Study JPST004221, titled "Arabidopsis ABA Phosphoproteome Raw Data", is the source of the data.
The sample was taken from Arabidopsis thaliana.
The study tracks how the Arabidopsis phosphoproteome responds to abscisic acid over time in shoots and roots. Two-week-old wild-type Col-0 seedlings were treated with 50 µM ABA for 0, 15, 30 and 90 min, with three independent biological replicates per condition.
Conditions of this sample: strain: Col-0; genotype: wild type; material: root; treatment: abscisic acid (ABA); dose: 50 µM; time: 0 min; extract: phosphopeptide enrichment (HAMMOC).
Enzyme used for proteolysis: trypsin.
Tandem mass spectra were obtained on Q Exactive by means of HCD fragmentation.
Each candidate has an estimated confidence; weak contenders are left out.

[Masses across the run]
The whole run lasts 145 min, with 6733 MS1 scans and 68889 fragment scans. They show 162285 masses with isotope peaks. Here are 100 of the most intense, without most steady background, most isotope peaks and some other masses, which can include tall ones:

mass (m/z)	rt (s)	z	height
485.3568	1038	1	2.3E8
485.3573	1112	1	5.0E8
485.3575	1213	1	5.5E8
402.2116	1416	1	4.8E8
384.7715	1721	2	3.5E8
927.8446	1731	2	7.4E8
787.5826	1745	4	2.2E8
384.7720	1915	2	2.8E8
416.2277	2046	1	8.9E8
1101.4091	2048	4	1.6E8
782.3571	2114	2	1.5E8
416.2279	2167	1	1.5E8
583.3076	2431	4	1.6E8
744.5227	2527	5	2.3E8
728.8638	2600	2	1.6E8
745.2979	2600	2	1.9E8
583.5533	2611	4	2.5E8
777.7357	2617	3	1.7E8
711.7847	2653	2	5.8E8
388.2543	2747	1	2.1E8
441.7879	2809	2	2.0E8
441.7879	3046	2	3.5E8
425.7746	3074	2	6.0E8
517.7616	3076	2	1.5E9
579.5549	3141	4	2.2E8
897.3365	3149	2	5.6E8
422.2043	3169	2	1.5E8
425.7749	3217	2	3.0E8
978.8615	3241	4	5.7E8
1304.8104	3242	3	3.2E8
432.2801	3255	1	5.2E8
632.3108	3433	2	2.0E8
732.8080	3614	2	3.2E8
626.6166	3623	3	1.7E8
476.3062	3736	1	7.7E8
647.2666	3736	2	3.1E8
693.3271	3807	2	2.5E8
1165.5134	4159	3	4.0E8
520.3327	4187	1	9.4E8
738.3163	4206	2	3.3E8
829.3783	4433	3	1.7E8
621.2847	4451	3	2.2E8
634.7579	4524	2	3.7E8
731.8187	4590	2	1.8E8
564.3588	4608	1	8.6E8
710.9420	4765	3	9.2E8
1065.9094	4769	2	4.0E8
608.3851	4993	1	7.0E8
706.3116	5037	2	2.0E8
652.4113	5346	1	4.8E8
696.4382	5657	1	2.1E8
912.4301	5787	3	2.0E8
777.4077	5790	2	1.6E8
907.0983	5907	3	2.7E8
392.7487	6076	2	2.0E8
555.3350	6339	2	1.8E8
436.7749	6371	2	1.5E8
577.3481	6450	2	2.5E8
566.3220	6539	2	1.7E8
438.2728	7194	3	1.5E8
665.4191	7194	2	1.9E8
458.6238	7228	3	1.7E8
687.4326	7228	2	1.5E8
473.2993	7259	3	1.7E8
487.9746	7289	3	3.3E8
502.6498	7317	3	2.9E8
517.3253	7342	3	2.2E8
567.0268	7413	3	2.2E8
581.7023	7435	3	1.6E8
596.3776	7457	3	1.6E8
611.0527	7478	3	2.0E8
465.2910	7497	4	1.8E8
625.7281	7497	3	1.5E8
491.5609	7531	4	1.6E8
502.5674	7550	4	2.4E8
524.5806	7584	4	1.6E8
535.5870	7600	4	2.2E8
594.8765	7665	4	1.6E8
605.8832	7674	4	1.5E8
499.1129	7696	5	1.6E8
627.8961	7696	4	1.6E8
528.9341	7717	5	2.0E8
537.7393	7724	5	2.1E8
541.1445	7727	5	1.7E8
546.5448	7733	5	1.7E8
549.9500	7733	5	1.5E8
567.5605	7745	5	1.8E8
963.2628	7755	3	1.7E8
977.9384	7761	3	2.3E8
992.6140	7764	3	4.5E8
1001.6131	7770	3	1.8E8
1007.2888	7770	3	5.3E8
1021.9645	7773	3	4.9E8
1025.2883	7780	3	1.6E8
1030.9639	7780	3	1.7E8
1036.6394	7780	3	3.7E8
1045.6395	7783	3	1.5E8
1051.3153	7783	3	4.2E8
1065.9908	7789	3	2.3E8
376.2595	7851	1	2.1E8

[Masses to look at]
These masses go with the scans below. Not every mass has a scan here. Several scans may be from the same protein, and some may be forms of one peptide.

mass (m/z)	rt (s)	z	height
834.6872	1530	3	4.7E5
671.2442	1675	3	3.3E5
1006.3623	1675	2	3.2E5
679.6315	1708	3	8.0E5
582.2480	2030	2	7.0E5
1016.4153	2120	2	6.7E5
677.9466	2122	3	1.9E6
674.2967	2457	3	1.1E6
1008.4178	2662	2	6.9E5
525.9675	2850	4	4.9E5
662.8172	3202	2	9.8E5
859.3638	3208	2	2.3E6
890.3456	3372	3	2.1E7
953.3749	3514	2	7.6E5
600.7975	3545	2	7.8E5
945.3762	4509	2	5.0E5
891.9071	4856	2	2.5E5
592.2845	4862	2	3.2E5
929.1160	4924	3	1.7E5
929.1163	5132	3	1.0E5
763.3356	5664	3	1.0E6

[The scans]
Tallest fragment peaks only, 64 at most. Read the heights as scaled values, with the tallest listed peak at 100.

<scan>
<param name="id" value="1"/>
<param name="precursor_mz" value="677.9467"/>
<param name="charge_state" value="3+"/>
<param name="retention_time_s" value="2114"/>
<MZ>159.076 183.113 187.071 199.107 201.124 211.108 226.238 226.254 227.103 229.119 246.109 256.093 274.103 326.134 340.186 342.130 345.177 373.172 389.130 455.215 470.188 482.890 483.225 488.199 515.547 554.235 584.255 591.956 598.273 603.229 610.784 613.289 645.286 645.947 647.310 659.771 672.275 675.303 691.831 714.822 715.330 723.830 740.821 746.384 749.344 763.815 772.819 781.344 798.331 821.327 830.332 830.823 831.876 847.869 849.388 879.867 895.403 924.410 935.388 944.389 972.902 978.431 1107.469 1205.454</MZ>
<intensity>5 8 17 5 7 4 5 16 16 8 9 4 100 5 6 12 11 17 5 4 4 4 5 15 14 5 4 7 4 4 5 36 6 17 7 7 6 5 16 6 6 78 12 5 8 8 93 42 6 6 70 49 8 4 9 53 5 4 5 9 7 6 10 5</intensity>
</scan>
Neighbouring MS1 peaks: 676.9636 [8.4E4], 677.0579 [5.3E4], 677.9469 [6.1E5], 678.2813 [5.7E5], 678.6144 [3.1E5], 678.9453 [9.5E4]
Call: SGEVDPEIEES(ph)ESM(ox)NRK, low; else SGEVDPEIEESES(ph)M(ox)NRK, low
The fragments leave the site open.
Protein: Phytosulfokine receptor 1 (PSKR1, Q9ZVR7)
Peak assignments (best match):
- internal GE-CO, 159.076
- internal GE, 187.071
- internal PE-CO, 199.107
- internal EV-CO, 201.124
- internal EV-H2O, 211.108
- internal PE, 227.103
- internal EV, 229.119
- a3, 246.109
- b3-H2O, 256.093
- b3, 274.103
- internal PEI, 340.186
- internal DPE, 342.130
- a4, 345.177
- b4, 373.172
- internal DPEI, 455.215
- b5-H2O, 470.188
- b5, 488.199
- y9-H3PO4^2, 554.235
- internal PEIEE, 598.273
- y9^2, 603.229
- y10-H3PO4^2, 610.784
- precursor-H3PO4^3, 645.286
- y10^2, 659.771
- precursor-NH3^3, 672.275
- y11-H3PO4^2, 675.303
- y12-H3PO4^2, 723.830
- y12-CH4SO^2, 740.821
- y12-H2O^2, 763.815
- y12^2, 772.819
- y13-H3PO4^2, 781.344
- y13-CH4SO^2, 798.331
- y13-H2O^2, 821.327
- y13^2, 830.332
- y14-CH4SO^2, 847.869
- y7-H3PO4, 849.388
- y14^2, 879.867
- y15-H3PO4^2, 895.403
- y15-H2O^2, 935.388
- y15^2, 944.389
- y16^2, 972.902
- y8-H3PO4, 978.431
- y9-H3PO4, 1107.469
- y9, 1205.454

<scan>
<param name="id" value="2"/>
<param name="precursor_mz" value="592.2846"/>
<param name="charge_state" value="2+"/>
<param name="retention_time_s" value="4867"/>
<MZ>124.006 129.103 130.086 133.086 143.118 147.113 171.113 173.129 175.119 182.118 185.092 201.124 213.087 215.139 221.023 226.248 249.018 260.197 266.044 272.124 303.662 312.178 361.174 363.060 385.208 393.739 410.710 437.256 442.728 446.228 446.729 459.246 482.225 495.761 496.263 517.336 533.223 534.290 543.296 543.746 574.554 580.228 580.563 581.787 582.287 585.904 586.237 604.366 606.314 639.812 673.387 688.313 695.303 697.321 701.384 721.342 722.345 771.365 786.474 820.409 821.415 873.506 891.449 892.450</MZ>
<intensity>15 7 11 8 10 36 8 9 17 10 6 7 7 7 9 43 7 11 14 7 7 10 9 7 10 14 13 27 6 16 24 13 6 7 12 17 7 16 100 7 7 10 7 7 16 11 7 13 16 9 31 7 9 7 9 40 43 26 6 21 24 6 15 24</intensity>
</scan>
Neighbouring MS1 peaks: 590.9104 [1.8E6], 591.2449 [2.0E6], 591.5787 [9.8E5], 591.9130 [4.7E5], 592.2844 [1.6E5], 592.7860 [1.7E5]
Call: (pyro)-QTSLS(ph)SGSLIK, high
Protein: Hexokinase-1 (HXK1, Q42525)
Peak assignments:
- y1-H2O, 129.103
- y1-NH3, 130.086
- y1, 147.113
- a2, 185.092
- b2, 213.087
- y2, 260.197
- a3, 272.124
- y8-H3PO4^2, 393.739
- y9-H3PO4^2, 437.256
- y8^2, 442.728
- b5-H3PO4, 482.225
- y5, 517.336
- precursor-H3PO4^2, 543.296
- y6, 604.366
- y7-H3PO4, 673.387
- y7, 771.365
- y8-H3PO4, 786.474
- y9-H3PO4, 873.506

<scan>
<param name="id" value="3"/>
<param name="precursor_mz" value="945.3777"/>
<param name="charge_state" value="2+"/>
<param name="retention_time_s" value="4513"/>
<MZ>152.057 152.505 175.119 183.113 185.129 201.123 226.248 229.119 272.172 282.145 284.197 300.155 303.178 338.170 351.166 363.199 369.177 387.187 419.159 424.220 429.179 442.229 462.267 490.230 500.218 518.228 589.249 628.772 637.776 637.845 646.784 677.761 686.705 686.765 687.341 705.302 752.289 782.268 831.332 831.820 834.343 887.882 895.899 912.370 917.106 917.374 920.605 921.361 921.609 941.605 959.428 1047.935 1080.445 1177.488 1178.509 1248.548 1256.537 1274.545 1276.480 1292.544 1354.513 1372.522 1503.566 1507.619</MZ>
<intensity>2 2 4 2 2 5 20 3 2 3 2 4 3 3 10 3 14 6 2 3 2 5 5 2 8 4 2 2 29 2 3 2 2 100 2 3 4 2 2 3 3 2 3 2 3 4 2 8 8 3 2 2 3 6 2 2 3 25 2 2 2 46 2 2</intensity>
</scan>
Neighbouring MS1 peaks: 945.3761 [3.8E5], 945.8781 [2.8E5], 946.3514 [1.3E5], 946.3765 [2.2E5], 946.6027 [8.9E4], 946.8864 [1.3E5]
Call: EVASMPPYT(ph)EY(ph)VSTR, high
Protein: Serine/threonine-protein kinase MHK (MHK, P43294)
Peak assignments:
- y1, 175.119
- a2, 201.123
- b2, 229.119
- b3-H2O, 282.145
- b3, 300.155
- y3, 363.199
- b4-H2O, 369.177
- b4, 387.187
- y4, 462.267
- a5, 490.230
- b5-H2O, 500.218
- b5, 518.228
- y9-H3PO4^2, 589.249
- y10-H3PO4^2, 637.776
- y10-H2O^2, 677.761
- y10^2, 686.765
- y5, 705.302
- y11^2, 752.289
- y6, 834.343
- y7-H3PO4, 917.374
- y8-H3PO4, 1080.445
- y9-H3PO4, 1177.488
- y10-H3PO4, 1274.545
- y10-H2O, 1354.513
- y10, 1372.522
- y11, 1503.566

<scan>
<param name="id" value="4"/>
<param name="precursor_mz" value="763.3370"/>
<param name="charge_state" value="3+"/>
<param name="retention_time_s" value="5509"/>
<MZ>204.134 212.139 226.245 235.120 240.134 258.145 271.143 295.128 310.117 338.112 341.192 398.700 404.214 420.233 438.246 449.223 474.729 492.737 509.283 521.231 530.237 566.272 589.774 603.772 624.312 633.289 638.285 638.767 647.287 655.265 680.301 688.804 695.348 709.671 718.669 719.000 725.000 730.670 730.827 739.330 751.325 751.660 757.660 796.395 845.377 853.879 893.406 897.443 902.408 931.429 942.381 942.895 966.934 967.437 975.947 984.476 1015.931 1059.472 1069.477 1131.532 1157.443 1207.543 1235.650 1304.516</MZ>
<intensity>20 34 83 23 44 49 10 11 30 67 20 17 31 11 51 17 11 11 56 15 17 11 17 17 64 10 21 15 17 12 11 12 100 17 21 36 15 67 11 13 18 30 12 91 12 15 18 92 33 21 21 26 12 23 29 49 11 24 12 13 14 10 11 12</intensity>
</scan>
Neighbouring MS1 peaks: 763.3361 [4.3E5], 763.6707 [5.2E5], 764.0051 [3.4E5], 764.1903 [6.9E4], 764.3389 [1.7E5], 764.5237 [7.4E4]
Call: unidentified

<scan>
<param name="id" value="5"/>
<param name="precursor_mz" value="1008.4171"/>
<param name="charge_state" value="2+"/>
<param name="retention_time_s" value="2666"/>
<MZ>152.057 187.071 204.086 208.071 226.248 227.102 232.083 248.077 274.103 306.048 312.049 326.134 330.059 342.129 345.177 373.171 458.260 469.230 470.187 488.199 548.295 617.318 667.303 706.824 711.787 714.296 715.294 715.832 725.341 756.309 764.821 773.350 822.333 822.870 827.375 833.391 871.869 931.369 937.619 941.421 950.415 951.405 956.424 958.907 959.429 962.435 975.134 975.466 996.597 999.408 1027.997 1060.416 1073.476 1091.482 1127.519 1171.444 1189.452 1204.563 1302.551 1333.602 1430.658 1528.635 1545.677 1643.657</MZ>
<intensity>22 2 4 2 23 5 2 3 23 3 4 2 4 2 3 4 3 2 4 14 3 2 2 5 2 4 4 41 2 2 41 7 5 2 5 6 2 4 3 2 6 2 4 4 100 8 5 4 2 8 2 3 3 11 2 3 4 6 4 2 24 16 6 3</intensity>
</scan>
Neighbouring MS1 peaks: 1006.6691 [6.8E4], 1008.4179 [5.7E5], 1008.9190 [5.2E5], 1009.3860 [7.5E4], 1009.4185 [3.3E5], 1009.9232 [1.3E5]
Call: SGEVDPEIEESES(ph)MNRK, high
Protein: Phytosulfokine receptor 1 (PSKR1, Q9ZVR7)
Peak assignments:
- internal GE, 187.071
- internal PE, 227.102
- b3, 274.103
- internal DPE, 342.129
- a4, 345.177
- b4, 373.171
- internal PEIE, 469.230
- b5-H2O, 470.187
- b5, 488.199
- y4, 548.295
- y5-H3PO4, 617.318
- y11-H3PO4^2, 667.303
- b7, 714.296
- y5, 715.294
- y12-H3PO4^2, 715.832
- y12-NH3^2, 756.309
- y12^2, 764.821
- y13-H3PO4^2, 773.350
- y13^2, 822.333
- y14-H3PO4^2, 822.870
- b8, 827.375
- y7-H3PO4, 833.391
- y14^2, 871.869
- y7, 931.369
- b9, 956.424
- precursor-H3PO4^2, 959.429
- y8-H3PO4, 962.435
- precursor-H2O^2, 999.408
- y8, 1060.416
- y9-H3PO4, 1091.482
- y9-H2O, 1171.444
- y9, 1189.452
- y10-H3PO4, 1204.563
- y10, 1302.551
- y11-H3PO4, 1333.602
- y12-H3PO4, 1430.658
- y12, 1528.635
- y13-H3PO4, 1545.677
- y13, 1643.657

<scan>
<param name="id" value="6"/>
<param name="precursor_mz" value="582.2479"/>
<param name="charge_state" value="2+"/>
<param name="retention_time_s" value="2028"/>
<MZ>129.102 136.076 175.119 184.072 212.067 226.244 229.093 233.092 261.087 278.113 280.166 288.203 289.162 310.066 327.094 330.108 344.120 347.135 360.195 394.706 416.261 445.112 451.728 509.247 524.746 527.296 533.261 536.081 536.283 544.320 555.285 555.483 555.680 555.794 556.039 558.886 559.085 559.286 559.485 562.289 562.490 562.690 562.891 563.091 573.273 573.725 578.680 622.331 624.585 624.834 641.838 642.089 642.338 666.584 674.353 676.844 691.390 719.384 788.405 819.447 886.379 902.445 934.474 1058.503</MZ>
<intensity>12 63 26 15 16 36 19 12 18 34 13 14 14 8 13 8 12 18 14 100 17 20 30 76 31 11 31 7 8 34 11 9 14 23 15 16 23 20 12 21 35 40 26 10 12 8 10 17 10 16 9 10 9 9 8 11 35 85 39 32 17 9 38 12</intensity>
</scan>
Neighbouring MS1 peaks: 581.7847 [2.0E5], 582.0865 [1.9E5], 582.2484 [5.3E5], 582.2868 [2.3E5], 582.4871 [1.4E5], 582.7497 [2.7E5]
Call: YNS(ph)PIGYNR, high
Protein: HnRNP-like protein (At4g26650, Q9SU99)
Peak assignments:
- immonium Y, 136.076
- y1, 175.119
- b2-NH3, 261.087
- b2, 278.113
- y2, 289.162
- b3-H3PO4, 347.135
- y6^2, 360.195
- y7-H3PO4^2, 394.706
- b3, 445.112
- y8-H3PO4^2, 451.728
- y4, 509.247
- precursor-H3PO4^2, 533.261
- y5, 622.331
- y6, 719.384
- y7-H3PO4, 788.405
- y7, 886.379
- y8-H3PO4, 902.445

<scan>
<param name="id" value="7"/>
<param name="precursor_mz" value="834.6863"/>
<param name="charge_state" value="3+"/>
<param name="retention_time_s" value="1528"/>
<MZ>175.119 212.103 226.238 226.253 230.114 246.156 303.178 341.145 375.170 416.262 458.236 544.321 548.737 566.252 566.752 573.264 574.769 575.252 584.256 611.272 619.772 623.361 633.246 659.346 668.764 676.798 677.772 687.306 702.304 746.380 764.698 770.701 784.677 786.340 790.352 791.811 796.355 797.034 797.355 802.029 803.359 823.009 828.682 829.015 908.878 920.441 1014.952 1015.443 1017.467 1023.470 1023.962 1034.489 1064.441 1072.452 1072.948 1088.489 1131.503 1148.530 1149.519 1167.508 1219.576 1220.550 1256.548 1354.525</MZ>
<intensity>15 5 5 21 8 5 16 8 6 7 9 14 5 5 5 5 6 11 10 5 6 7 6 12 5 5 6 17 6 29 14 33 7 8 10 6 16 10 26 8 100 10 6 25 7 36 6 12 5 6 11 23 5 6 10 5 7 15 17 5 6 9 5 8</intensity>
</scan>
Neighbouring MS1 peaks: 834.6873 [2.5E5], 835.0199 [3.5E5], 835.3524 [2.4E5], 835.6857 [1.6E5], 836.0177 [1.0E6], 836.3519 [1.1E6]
Call: no peptide assigned

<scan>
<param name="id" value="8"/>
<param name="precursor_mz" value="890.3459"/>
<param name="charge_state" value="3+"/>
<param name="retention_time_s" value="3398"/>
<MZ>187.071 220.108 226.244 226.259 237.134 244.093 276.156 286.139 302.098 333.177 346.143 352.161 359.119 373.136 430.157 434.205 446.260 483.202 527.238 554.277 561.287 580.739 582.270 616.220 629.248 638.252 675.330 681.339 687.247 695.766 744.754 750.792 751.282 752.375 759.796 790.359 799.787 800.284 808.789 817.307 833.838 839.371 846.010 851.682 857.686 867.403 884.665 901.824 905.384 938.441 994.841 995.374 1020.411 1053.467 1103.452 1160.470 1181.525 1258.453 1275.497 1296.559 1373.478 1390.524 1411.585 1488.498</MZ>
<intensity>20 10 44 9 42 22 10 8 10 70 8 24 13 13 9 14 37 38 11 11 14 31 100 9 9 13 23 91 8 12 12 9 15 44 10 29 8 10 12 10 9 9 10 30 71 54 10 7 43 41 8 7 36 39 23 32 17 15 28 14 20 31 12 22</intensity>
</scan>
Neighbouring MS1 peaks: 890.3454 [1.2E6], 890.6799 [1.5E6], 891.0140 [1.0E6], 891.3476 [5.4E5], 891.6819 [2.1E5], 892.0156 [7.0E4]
Call: VHDMVVADADQDDGT(ph)DDDNDLGEK, high
Protein: K Homology domain-containing protein (At1g14170, A0A178W8B4)
Peak assignments:
- internal AD, 187.071
- b2, 237.134
- internal DQ, 244.093
- y2, 276.156
- internal VAD, 286.139
- internal DAD, 302.098
- y3, 333.177
- internal DMV, 346.143
- b3, 352.161
- internal DQD, 359.119
- internal ADAD, 373.136
- internal DADQ, 430.157
- b8^2, 434.205
- y4, 446.260
- b4, 483.202
- b10^2, 527.238
- a5, 554.277
- y5, 561.287
- y11-H3PO4^2, 580.739
- b5, 582.270
- y12-H3PO4^2, 638.252
- y6, 675.330
- b6, 681.339
- y12^2, 687.247
- y13-H3PO4^2, 695.766
- y13^2, 744.754
- b7, 752.375
- y14-H3PO4^2, 759.796
- y7, 790.359
- y14^2, 808.789
- y15-H3PO4^2, 817.307
- b16-H3PO4^2, 833.838
- precursor-H3PO4^3, 857.686
- b8, 867.403
- precursor-NH3^3, 884.665
- y16^2, 901.824
- y8, 905.384
- b9, 938.441
- y18^2, 994.841
- y9, 1020.411
- b10, 1053.467
- y10-H3PO4, 1103.452
- y11-H3PO4, 1160.470
- b11, 1181.525
- y11, 1258.453
- y12-H3PO4, 1275.497
- b12, 1296.559
- y12, 1373.478
- y13-H3PO4, 1390.524
- b13, 1411.585
- y13, 1488.498

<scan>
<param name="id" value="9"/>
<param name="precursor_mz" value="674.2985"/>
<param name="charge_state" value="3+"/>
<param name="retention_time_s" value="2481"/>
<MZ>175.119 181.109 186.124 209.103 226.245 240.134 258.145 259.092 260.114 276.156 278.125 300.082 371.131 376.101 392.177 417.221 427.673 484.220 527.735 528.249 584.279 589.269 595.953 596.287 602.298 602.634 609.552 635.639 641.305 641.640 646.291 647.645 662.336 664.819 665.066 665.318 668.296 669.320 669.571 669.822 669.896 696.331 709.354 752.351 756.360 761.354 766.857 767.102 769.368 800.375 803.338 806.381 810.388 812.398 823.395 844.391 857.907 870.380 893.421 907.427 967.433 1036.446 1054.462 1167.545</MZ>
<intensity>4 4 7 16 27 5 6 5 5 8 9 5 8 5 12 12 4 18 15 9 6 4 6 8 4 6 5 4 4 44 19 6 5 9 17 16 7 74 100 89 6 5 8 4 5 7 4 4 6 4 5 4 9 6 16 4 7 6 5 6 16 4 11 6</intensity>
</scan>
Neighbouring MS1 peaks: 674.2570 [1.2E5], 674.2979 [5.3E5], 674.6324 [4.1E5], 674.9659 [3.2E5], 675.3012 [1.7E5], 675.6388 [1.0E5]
Call: HAS(ph)PMHLISPSHGGN(deam)GGGAR, fairly high
Protein: HnRNP-like protein (At4g26650, Q9SU99)
Peak assignments:
- y1, 175.119
- a2, 181.109
- b2, 209.103
- b3-H3PO4, 278.125
- b6^2, 371.131
- b3, 376.101
- y9^2, 392.177
- y5, 417.221
- b7^2, 427.673
- b8^2, 484.220
- b9^2, 527.735
- y13^2, 584.279
- y7, 589.269
- precursor-H3PO4^3, 641.640
- y8, 646.291
- precursor-H2O^3, 668.296
- b14-H3PO4^2, 696.331
- y15^2, 709.354
- b7-H3PO4, 756.360
- y17^2, 823.395
- y18-H3PO4^2, 857.907
- y10, 870.380
- y19-H3PO4^2, 893.421
- b8, 967.433
- b9-H2O, 1036.446
- b9, 1054.462
- y13, 1167.545

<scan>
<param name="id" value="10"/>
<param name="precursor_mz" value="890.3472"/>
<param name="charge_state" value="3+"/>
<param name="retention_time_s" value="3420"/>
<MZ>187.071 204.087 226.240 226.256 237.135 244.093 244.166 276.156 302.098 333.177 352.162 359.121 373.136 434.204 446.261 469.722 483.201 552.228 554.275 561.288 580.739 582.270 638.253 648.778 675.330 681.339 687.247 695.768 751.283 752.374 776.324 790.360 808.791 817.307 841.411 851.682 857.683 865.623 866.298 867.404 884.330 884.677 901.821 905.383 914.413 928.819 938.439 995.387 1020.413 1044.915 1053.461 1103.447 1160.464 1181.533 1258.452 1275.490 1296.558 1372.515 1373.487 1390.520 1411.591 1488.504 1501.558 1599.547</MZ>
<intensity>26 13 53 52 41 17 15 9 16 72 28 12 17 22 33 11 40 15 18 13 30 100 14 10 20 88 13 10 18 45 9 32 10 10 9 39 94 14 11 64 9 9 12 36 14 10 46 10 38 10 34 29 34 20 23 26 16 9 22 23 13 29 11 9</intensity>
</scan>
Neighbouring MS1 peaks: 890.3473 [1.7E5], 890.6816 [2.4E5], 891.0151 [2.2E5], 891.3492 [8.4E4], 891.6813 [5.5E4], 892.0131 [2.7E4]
The same precursor as scan 8 and at about the same time. The peaks in common include that scan's y8, y9, y11, y12, y12^2, y13, y14^2 and y16^2.
Call: VHDMVVADADQDDGT(ph)DDDNDLGEK, high
Protein: K Homology domain-containing protein (At1g14170, A0A178W8B4)
Peak assignments:
- internal AD, 187.071
- b2, 237.135
- internal DQ, 244.093
- y2, 276.156
- internal DAD, 302.098
- y3, 333.177
- b3, 352.162
- internal DQD, 359.121
- internal ADAD, 373.136
- b8^2, 434.204
- y4, 446.261
- b9^2, 469.722
- b4, 483.201
- y10-H3PO4^2, 552.228
- a5, 554.275
- y5, 561.288
- y11-H3PO4^2, 580.739
- b5, 582.270
- y12-H3PO4^2, 638.253
- b12^2, 648.778
- y6, 675.330
- b6, 681.339
- y12^2, 687.247
- y13-H3PO4^2, 695.768
- b7, 752.374
- b15-H3PO4^2, 776.324
- y7, 790.360
- y14^2, 808.791
- y15-H3PO4^2, 817.307
- precursor-H3PO4^3, 857.683
- y15^2, 866.298
- b8, 867.404
- precursor-H2O^3, 884.330
- precursor-NH3^3, 884.677
- y16^2, 901.821
- y8, 905.383
- b9, 938.439
- y19-H3PO4^2, 995.387
- y9, 1020.413
- y20-H3PO4^2, 1044.915
- b10, 1053.461
- y10-H3PO4, 1103.447
- y11-H3PO4, 1160.464
- b11, 1181.533
- y11, 1258.452
- y12-H3PO4, 1275.490
- b12, 1296.558
- y12, 1373.487
- y13-H3PO4, 1390.520
- b13, 1411.591
- y13, 1488.504
- y14-NH3, 1599.547

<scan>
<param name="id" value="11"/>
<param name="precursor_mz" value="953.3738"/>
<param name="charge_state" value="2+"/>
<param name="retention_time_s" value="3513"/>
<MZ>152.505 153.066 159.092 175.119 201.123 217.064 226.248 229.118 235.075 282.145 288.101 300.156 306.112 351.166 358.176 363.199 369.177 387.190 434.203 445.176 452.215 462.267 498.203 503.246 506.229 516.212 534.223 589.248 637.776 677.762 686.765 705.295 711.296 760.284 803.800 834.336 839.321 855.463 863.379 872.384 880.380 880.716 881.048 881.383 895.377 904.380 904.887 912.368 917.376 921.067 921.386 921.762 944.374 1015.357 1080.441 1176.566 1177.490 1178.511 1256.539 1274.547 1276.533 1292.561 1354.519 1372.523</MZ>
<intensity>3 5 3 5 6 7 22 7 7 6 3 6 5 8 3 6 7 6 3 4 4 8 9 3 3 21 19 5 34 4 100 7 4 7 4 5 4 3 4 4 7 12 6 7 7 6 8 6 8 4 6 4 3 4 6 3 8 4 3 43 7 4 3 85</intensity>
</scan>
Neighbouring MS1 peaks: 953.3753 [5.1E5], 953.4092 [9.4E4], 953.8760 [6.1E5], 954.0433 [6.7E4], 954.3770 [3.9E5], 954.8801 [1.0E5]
Against scan 3, this peptide measures about 15.99 Da heavier. Recurring here: that scan's b4, y1, y3, y4, y5, y6, y10 and y10^2. Shifted by that mass, divided by the ion's charge: that scan's b5 to 534.223, y11^2 to 760.284.
Call: EVASM(ox)PPYT(ph)EY(ph)VSTR, high
Protein: Serine/threonine-protein kinase MHK (MHK, P43294)
Peak assignments:
- y1, 175.119
- a2, 201.123
- internal SM(ox)-H2O, 217.064
- b2, 229.118
- internal SM(ox), 235.075
- b3-H2O, 282.145
- internal ASM(ox)-H2O, 288.101
- b3, 300.156
- internal ASM(ox), 306.112
- internal PPY, 358.176
- y3, 363.199
- b4-H2O, 369.177
- b4, 387.190
- y4, 462.267
- a5, 506.229
- b5-H2O, 516.212
- b5, 534.223
- y9-H3PO4^2, 589.248
- y10-H3PO4^2, 637.776
- y10-H2O^2, 677.762
- y10^2, 686.765
- y5, 705.295
- y11-H3PO4^2, 711.296
- y11^2, 760.284
- y12^2, 803.800
- y6, 834.336
- y13^2, 839.321
- precursor-H3PO4^2, 904.380
- precursor-H3PO4^2+i, 904.887
- y7-H3PO4, 917.376
- precursor-H2O^2, 944.374
- y7, 1015.357
- y8-H3PO4, 1080.441
- y9-H3PO4, 1177.490
- y10-H3PO4, 1274.547
- y10-H2O, 1354.519
- y10, 1372.523

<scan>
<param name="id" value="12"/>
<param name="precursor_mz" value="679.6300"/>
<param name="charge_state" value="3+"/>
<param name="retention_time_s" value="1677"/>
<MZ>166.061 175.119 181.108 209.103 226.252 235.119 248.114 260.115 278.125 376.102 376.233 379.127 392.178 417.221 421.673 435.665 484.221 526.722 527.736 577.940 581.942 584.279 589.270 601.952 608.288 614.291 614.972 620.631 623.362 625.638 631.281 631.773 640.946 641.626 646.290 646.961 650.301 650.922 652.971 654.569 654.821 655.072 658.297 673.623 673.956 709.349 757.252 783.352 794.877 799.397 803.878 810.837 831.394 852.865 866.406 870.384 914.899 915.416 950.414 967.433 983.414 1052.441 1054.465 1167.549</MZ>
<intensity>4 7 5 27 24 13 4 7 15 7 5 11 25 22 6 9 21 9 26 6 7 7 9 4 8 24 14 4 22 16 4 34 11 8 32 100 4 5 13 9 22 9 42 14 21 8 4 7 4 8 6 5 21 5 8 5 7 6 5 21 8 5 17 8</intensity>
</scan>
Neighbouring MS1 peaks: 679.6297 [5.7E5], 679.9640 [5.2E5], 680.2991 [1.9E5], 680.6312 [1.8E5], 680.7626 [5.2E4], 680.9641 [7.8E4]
Call: HAS(ph)PM(ox)HLISPSHGGN(deam)GGGAR, low
Protein: HnRNP-like protein (At4g26650, Q9SU99), if the peptide is right
Peak assignments:
- y1, 175.119
- a2, 181.108
- b2, 209.103
- b3-H3PO4, 278.125
- b3, 376.102
- b6^2, 379.127
- y9^2, 392.178
- y5, 417.221
- y11^2, 484.221
- b9-H2O^2, 526.722
- y12^2, 527.736
- y13^2, 584.279
- y7, 589.270
- y8, 646.290
- precursor-CH4SO^3, 658.297
- precursor-H2O^3, 673.623
- precursor-NH3^3, 673.956
- y15^2, 709.349
- b6, 757.252
- y9, 783.352
- y17-CH4SO^2, 799.397
- b15^2, 810.837
- y17^2, 831.394
- y10, 870.384
- y18^2, 914.899
- y19^2, 950.414
- y11, 967.433
- b8, 983.414
- b9-H2O, 1052.441
- y12, 1054.465
- y13, 1167.549

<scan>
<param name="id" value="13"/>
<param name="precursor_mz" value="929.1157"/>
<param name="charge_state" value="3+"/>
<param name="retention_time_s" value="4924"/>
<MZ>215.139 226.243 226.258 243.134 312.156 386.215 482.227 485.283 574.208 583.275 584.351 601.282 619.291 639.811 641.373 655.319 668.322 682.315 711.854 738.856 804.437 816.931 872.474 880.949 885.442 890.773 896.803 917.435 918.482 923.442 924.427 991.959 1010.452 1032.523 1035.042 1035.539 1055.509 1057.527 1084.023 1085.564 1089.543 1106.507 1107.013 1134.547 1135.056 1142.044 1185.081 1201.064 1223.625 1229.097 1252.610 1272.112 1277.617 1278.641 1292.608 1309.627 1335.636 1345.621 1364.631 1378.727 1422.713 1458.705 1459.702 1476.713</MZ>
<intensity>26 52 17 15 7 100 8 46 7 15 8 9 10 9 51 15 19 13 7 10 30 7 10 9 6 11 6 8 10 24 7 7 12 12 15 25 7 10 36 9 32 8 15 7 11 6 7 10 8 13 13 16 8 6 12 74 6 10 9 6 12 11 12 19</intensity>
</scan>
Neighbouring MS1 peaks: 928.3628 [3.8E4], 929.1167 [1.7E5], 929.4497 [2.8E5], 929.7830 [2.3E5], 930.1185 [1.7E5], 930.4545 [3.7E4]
Call: ELSSTTPNRS(ph)PLIGYGNNYGVVPNR, high
Protein: HnRNP-like protein (At4g26650, Q9SU99)
Peak assignments:
- a2, 215.139
- b2, 243.134
- b3-H2O, 312.156
- y3, 386.215
- y4, 485.283
- y5, 584.351
- b6-H2O, 601.282
- b6, 619.291
- y6, 641.373
- y12^2, 655.319
- b12^2, 682.315
- y13^2, 711.854
- b13^2, 738.856
- y7, 804.437
- y15^2, 816.931
- b17-H3PO4^2, 885.442
- y8, 918.482
- precursor-NH3^3, 923.442
- y9, 1032.523
- y19-H3PO4^2, 1035.042
- y19-H3PO4^2+i, 1035.539
- b10-H3PO4, 1055.509
- y19^2, 1084.023
- y20-H3PO4^2, 1085.564
- y10, 1089.543
- y20^2, 1134.547
- y20^2+i, 1135.056
- y21^2, 1185.081
- y11, 1252.610
- y23^2, 1272.112
- y12-NH3, 1292.608
- y12, 1309.627
- b12-H2O, 1345.621
- b13-H3PO4, 1378.727
- y13, 1422.713
- b13-H2O, 1458.705
- b13-H2O+i, 1459.702
- b13, 1476.713

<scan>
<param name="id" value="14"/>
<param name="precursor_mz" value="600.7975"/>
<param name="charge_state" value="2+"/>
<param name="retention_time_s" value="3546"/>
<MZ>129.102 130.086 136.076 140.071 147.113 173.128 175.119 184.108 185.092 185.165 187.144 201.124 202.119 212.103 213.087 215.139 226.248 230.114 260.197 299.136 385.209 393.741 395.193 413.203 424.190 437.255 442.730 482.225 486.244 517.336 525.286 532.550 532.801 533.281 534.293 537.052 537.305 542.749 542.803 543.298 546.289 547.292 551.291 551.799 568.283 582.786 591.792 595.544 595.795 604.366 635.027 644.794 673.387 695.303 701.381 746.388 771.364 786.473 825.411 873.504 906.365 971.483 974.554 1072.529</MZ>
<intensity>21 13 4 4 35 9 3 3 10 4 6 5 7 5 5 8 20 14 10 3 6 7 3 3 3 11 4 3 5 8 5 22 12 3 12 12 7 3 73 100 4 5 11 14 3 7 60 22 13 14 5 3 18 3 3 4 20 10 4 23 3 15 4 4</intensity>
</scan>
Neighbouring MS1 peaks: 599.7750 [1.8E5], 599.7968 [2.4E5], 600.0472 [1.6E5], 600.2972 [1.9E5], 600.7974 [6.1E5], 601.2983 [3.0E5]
Against scan 2, the neutral mass is about 17.03 Da heavier. Shared peaks include that scan's y1, y2, y5, y6, y7 and y8^2. Shifted by that mass: scan 2's b2 to 230.114.
Call: QTSLS(ph)SGSLIK, high
Protein: Hexokinase-1 (HXK1, Q42525)
Peak assignments:
- y1-H2O, 129.102
- y1-NH3, 130.086
- y1, 147.113
- internal SL-CO, 173.128
- internal SL, 201.124
- a2, 202.119
- b2-H2O, 212.103
- b2-NH3, 213.087
- b2, 230.114
- y2, 260.197
- b3-H2O, 299.136
- y8-H3PO4^2, 393.741
- b4-NH3, 413.203
- y9-H3PO4^2, 437.255
- y8^2, 442.730
- y9^2, 486.244
- y5, 517.336
- precursor-H2O^2, 591.792
- y6, 604.366
- y7-H3PO4, 673.387
- y7, 771.364
- y8-H3PO4, 786.473
- y9-H3PO4, 873.504
- y9, 971.483
- y10-H3PO4, 974.554
- y10, 1072.529

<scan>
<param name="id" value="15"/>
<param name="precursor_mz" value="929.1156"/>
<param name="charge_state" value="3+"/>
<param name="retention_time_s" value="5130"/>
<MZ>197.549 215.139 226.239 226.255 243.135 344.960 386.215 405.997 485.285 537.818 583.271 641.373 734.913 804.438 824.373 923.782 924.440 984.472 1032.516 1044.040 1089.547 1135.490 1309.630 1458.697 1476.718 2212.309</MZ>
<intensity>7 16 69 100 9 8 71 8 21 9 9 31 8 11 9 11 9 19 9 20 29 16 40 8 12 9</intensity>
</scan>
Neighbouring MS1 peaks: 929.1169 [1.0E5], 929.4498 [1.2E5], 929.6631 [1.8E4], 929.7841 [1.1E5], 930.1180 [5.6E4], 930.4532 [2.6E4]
Call: ELSSTT(ph)PNRSPLIGYGNNYGVVPNR, very low; else ELSS(ph)TTPNRSPLIGYGNNYGVVPNR, very low; else ELS(ph)STTPNRSPLIGYGNNYGVVPNR, very low; else ELSST(ph)TPNRSPLIGYGNNYGVVPNR, very low
The fragments leave the site open.
Protein: HnRNP-like protein (At4g26650, Q9SU99)
Peak assignments (best match):
- a2, 215.139
- b2, 243.135
- y3, 386.215
- y4, 485.285
- y6, 641.373
- y7, 804.438
- y9, 1032.516
- y19^2, 1044.040
- y10, 1089.547
- b10-H2O, 1135.490
- y12, 1309.630
- b13-H2O, 1458.697
- b13, 1476.718

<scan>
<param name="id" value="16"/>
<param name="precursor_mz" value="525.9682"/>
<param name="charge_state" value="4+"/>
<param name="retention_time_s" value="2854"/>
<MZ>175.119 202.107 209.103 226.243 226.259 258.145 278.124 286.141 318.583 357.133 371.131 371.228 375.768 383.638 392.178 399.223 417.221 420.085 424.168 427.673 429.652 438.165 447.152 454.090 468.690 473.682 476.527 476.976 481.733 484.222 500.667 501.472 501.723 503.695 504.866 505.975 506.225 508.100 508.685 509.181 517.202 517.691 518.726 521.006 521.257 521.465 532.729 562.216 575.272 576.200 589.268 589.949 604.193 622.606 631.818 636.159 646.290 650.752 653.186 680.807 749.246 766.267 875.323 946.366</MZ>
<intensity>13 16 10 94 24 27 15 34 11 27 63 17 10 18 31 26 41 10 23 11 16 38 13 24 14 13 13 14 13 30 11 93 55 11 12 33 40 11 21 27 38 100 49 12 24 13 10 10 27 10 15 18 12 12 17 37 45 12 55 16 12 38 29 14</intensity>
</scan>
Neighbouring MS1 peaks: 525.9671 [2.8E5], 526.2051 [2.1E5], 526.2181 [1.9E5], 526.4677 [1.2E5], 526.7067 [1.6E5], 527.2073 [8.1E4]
Relative to scan 9, this peptide measures about 79.97 Da heavier. Recurring here: scan 9's b2, b6^2, b7^2, y1, y5, y7, y8 and y9^2.
Call: HAS(ph)PMHLIS(ph)PSHGGN(deam)GGGAR, medium
Protein: HnRNP-like protein (At4g26650, Q9SU99), if the peptide is right
Peak assignments:
- y1, 175.119
- b2, 209.103
- b3-H3PO4, 278.124
- b6^2, 371.131
- y9^2, 392.178
- y5, 417.221
- b7^2, 427.673
- precursor-H3PO4^4, 501.472
- precursor-H3PO4^4+i, 501.723
- b13^3, 504.866
- b9-H3PO4^2, 518.726
- precursor-H2O^4, 521.465
- b15^3, 562.216
- y13-H3PO4^2, 575.272
- a5, 576.200
- y7, 589.268
- b5, 604.193
- y14-H3PO4^2, 631.818
- y8, 646.290
- b11-H2O^2, 650.752
- y14^2, 680.807

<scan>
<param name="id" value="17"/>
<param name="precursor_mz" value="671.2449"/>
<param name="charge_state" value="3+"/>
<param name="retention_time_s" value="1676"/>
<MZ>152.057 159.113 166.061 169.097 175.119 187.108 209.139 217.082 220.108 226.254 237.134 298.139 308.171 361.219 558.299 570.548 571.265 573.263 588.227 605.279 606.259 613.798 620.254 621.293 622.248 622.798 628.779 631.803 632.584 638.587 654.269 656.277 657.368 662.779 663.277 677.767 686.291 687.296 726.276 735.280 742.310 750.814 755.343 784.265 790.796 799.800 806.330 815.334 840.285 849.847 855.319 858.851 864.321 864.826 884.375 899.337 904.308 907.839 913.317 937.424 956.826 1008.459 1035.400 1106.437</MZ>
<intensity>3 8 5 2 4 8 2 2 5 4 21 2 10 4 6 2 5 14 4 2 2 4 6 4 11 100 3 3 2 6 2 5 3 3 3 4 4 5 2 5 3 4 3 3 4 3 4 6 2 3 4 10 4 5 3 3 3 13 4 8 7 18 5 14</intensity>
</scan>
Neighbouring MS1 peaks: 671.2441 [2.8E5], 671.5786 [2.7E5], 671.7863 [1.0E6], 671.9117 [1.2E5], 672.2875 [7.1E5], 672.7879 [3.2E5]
Call: VSEEDDGS(ph)ES(ph)EEERVR, fairly high
Protein: Pre-mRNA-splicing factor ATP-dependent RNA helicase DEAH1 (ESP3, Q8VY00)
Peak assignments:
- a2, 159.113
- b2-H2O, 169.097
- y1, 175.119
- b2, 187.108
- b3-H2O, 298.139
- y10-H3PO4^2, 620.254
- precursor-H3PO4^3, 638.587
- y11-H3PO4^2, 677.767
- y12-H3PO4^2, 735.280
- y12^2, 784.265
- y13-H3PO4^2, 799.800
- y13-NH3^2, 840.285
- y14-H3PO4^2, 864.321
- y14-H3PO4^2+i, 864.826
- y14-H2O^2, 904.308
- y15-H3PO4^2, 907.839
- y14^2, 913.317
- y15^2, 956.826

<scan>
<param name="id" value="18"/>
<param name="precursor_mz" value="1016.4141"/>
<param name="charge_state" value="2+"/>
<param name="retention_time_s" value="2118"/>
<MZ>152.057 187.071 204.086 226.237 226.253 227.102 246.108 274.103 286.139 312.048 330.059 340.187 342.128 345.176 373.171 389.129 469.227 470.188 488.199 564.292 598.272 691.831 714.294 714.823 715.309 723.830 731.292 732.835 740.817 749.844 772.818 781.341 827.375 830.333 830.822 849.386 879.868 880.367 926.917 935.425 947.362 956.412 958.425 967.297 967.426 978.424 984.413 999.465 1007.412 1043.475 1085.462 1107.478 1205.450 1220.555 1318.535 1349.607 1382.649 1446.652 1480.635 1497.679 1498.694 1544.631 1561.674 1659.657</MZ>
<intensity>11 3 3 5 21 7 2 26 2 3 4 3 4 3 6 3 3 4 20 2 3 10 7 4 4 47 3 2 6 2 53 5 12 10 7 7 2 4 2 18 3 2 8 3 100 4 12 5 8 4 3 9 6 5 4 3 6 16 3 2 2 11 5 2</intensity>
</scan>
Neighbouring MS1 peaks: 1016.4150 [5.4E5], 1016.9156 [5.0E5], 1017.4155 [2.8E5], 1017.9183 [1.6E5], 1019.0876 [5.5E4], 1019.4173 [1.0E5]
Against scan 5, the neutral mass is about 15.99 Da heavier. Shared peaks include that scan's b3, b4, b5, b7, b8 and b9. Moved by the same mass: scan 5's y4 to 564.292, y5 to 731.292, y7 to 947.362, y9 to 1205.450, y10 to 1318.535.
Call: SGEVDPEIEESES(ph)M(ox)NRK, fairly high; else SGEVDPEIEES(ph)ESM(ox)NRK, very low
The fragments leave the site open.
Protein: Phytosulfokine receptor 1 (PSKR1, Q9ZVR7)
Peak assignments (best match):
- internal GE, 187.071
- internal PE, 227.102
- a3, 246.108
- b3, 274.103
- internal GEV, 286.139
- internal PEI, 340.187
- internal DPE, 342.128
- a4, 345.176
- b4, 373.171
- internal PEIE, 469.227
- b5-H2O, 470.188
- b5, 488.199
- y4, 564.292
- internal PEIEE, 598.272
- b7, 714.294
- y12-H3PO4^2, 723.830
- y5, 731.292
- y12-CH4SO^2, 740.817
- y12^2, 772.818
- y13-H3PO4^2, 781.341
- b8, 827.375
- y13^2, 830.333
- y7-H3PO4, 849.386
- y14^2, 879.868
- y14^2+i, 880.367
- y7, 947.362
- b9, 956.412
- precursor-H3PO4^2, 967.426
- y8-H3PO4, 978.424
- precursor-CH4SO^2, 984.413
- precursor-H2O^2, 1007.412
- b10, 1085.462
- y9-H3PO4, 1107.478
- y9, 1205.450
- y10-H3PO4, 1220.555
- y10, 1318.535
- y11-H3PO4, 1349.607
- y12-H3PO4, 1446.652
- y12-CH4SO, 1480.635
- y12, 1544.631
- y13-H3PO4, 1561.674
- y13, 1659.657

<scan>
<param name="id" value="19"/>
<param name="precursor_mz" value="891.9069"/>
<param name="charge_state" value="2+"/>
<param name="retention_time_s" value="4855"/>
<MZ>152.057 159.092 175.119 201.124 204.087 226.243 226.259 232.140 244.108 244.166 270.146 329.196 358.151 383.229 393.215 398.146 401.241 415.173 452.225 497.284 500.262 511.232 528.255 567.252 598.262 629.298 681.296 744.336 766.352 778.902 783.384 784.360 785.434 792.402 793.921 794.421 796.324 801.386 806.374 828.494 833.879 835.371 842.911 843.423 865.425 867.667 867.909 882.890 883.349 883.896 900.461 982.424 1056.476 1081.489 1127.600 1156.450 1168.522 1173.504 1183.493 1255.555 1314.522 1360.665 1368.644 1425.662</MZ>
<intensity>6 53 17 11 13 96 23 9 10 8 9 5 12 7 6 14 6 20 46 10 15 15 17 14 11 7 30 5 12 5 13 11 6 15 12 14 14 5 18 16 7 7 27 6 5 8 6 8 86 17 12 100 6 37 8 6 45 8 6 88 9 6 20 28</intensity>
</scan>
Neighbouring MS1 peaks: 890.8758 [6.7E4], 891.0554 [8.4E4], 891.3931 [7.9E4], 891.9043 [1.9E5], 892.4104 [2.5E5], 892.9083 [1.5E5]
Call: GNWGLSSVVSDNN(deam)GYGR, high
Protein: HnRNP-like protein (At4g26650, Q9SU99)
Peak assignments:
- immonium W, 159.092
- y1, 175.119
- internal LS, 201.124
- y2, 232.140
- internal WG, 244.108
- b3, 358.151
- b4-NH3, 398.146
- b4, 415.173
- y4, 452.225
- a5, 500.262
- b5-NH3, 511.232
- b5, 528.255
- y5, 567.252
- b6-NH3, 598.262
- y6, 681.296
- b8-H2O, 783.384
- b8-NH3, 784.360
- y7, 796.324
- b8, 801.386
- y15^2, 806.374
- y8, 883.349
- b9, 900.461
- y9, 982.424
- y10, 1081.489
- y11, 1168.522
- y12, 1255.555
- y13, 1368.644
- y14, 1425.662

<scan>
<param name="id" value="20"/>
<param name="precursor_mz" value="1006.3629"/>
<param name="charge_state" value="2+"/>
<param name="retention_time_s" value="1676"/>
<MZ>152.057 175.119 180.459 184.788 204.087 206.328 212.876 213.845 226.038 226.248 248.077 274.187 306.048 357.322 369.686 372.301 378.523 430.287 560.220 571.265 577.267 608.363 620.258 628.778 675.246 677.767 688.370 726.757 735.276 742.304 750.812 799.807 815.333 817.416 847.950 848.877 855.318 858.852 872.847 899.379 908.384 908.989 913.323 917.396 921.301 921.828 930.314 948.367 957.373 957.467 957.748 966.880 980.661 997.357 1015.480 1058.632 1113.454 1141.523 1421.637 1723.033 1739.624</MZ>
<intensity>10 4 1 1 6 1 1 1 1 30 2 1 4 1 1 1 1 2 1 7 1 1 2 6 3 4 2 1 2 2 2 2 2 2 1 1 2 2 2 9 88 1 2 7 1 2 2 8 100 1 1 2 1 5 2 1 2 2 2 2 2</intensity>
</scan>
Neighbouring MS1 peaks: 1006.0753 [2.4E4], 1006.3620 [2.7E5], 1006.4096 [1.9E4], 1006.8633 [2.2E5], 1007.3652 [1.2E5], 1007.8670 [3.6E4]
Call: VSEEDDGS(ph)ES(ph)EEERVR, high
Protein: Pre-mRNA-splicing factor ATP-dependent RNA helicase DEAH1 (ESP3, Q8VY00)
Peak assignments:
- y1, 175.119
- y2, 274.187
- y3, 430.287
- b5, 560.220
- y10-H3PO4^2, 620.258
- b6, 675.246
- y11-H3PO4^2, 677.767
- y5, 688.370
- y11^2, 726.757
- y12-H3PO4^2, 735.276
- y13-H3PO4^2, 799.807
- y6, 817.416
- precursor-H3PO4^2, 957.373
- precursor-H2O^2, 997.357
- y8-H3PO4, 1015.480
- y8, 1113.454
- b15-H3PO4, 1739.624

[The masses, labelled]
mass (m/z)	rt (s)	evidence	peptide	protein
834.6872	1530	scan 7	no label	-
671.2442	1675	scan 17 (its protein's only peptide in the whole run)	VSEEDDGS(ph)ES(ph)EEERVR	ESP3 (rests on one peptide)
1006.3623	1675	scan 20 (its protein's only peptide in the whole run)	VSEEDDGS(ph)ES(ph)EEERVR	ESP3 (rests on one peptide)
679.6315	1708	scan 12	HAS(ph)PM(ox)HLISPSHGGN(deam)GGGAR (only a guess)	HnRNP-like protein (Q9SU99), if the peptide is right
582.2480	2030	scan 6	YNS(ph)PIGYNR	HnRNP-like protein (Q9SU99)
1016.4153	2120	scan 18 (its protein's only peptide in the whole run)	SGEVDPEIEESES(ph)M(ox)NRK (site uncertain)	PSKR1 (rests on one peptide)
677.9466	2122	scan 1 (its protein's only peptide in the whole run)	SGEVDPEIEES(ph)ESM(ox)NRK (site uncertain)	PSKR1 (rests on one peptide)
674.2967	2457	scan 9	HAS(ph)PMHLISPSHGGN(deam)GGGAR	HnRNP-like protein (Q9SU99)
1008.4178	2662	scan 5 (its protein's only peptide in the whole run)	SGEVDPEIEESES(ph)MNRK	PSKR1 (rests on one peptide)
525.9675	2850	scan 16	HAS(ph)PMHLIS(ph)PSHGGN(deam)GGGAR (uncertain)	HnRNP-like protein (Q9SU99), if the peptide is right
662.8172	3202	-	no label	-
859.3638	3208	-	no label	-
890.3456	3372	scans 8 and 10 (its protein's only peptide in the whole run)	VHDMVVADADQDDGT(ph)DDDNDLGEK	K Homology domain-containing protein (A0A178W8B4) (rests on one peptide)
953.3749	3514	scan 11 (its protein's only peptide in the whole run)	EVASM(ox)PPYT(ph)EY(ph)VSTR	MHK (rests on one peptide)
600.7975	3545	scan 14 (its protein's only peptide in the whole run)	QTSLS(ph)SGSLIK	HXK1 (rests on one peptide)
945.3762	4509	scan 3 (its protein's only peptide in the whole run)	EVASMPPYT(ph)EY(ph)VSTR	MHK (rests on one peptide)
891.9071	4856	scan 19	GNWGLSSVVSDNN(deam)GYGR	HnRNP-like protein (Q9SU99)
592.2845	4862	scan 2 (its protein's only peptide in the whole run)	(pyro)-QTSLS(ph)SGSLIK	HXK1 (rests on one peptide)
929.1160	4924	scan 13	ELSSTTPNRS(ph)PLIGYGNNYGVVPNR	HnRNP-like protein (Q9SU99)
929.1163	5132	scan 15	ELSSTT(ph)PNRSPLIGYGNNYGVVPNR (site uncertain)	HnRNP-like protein (Q9SU99)
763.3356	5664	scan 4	no label	-

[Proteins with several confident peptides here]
- Scans 6, 9, 13, 15 and 19: 4 peptides of HnRNP-like protein (At4g26650, Q9SU99). These scans cover residues 94-113, 194-218, 294-302 and 337-353 of its 524 residues. Scans 12 and 16 may belong here too.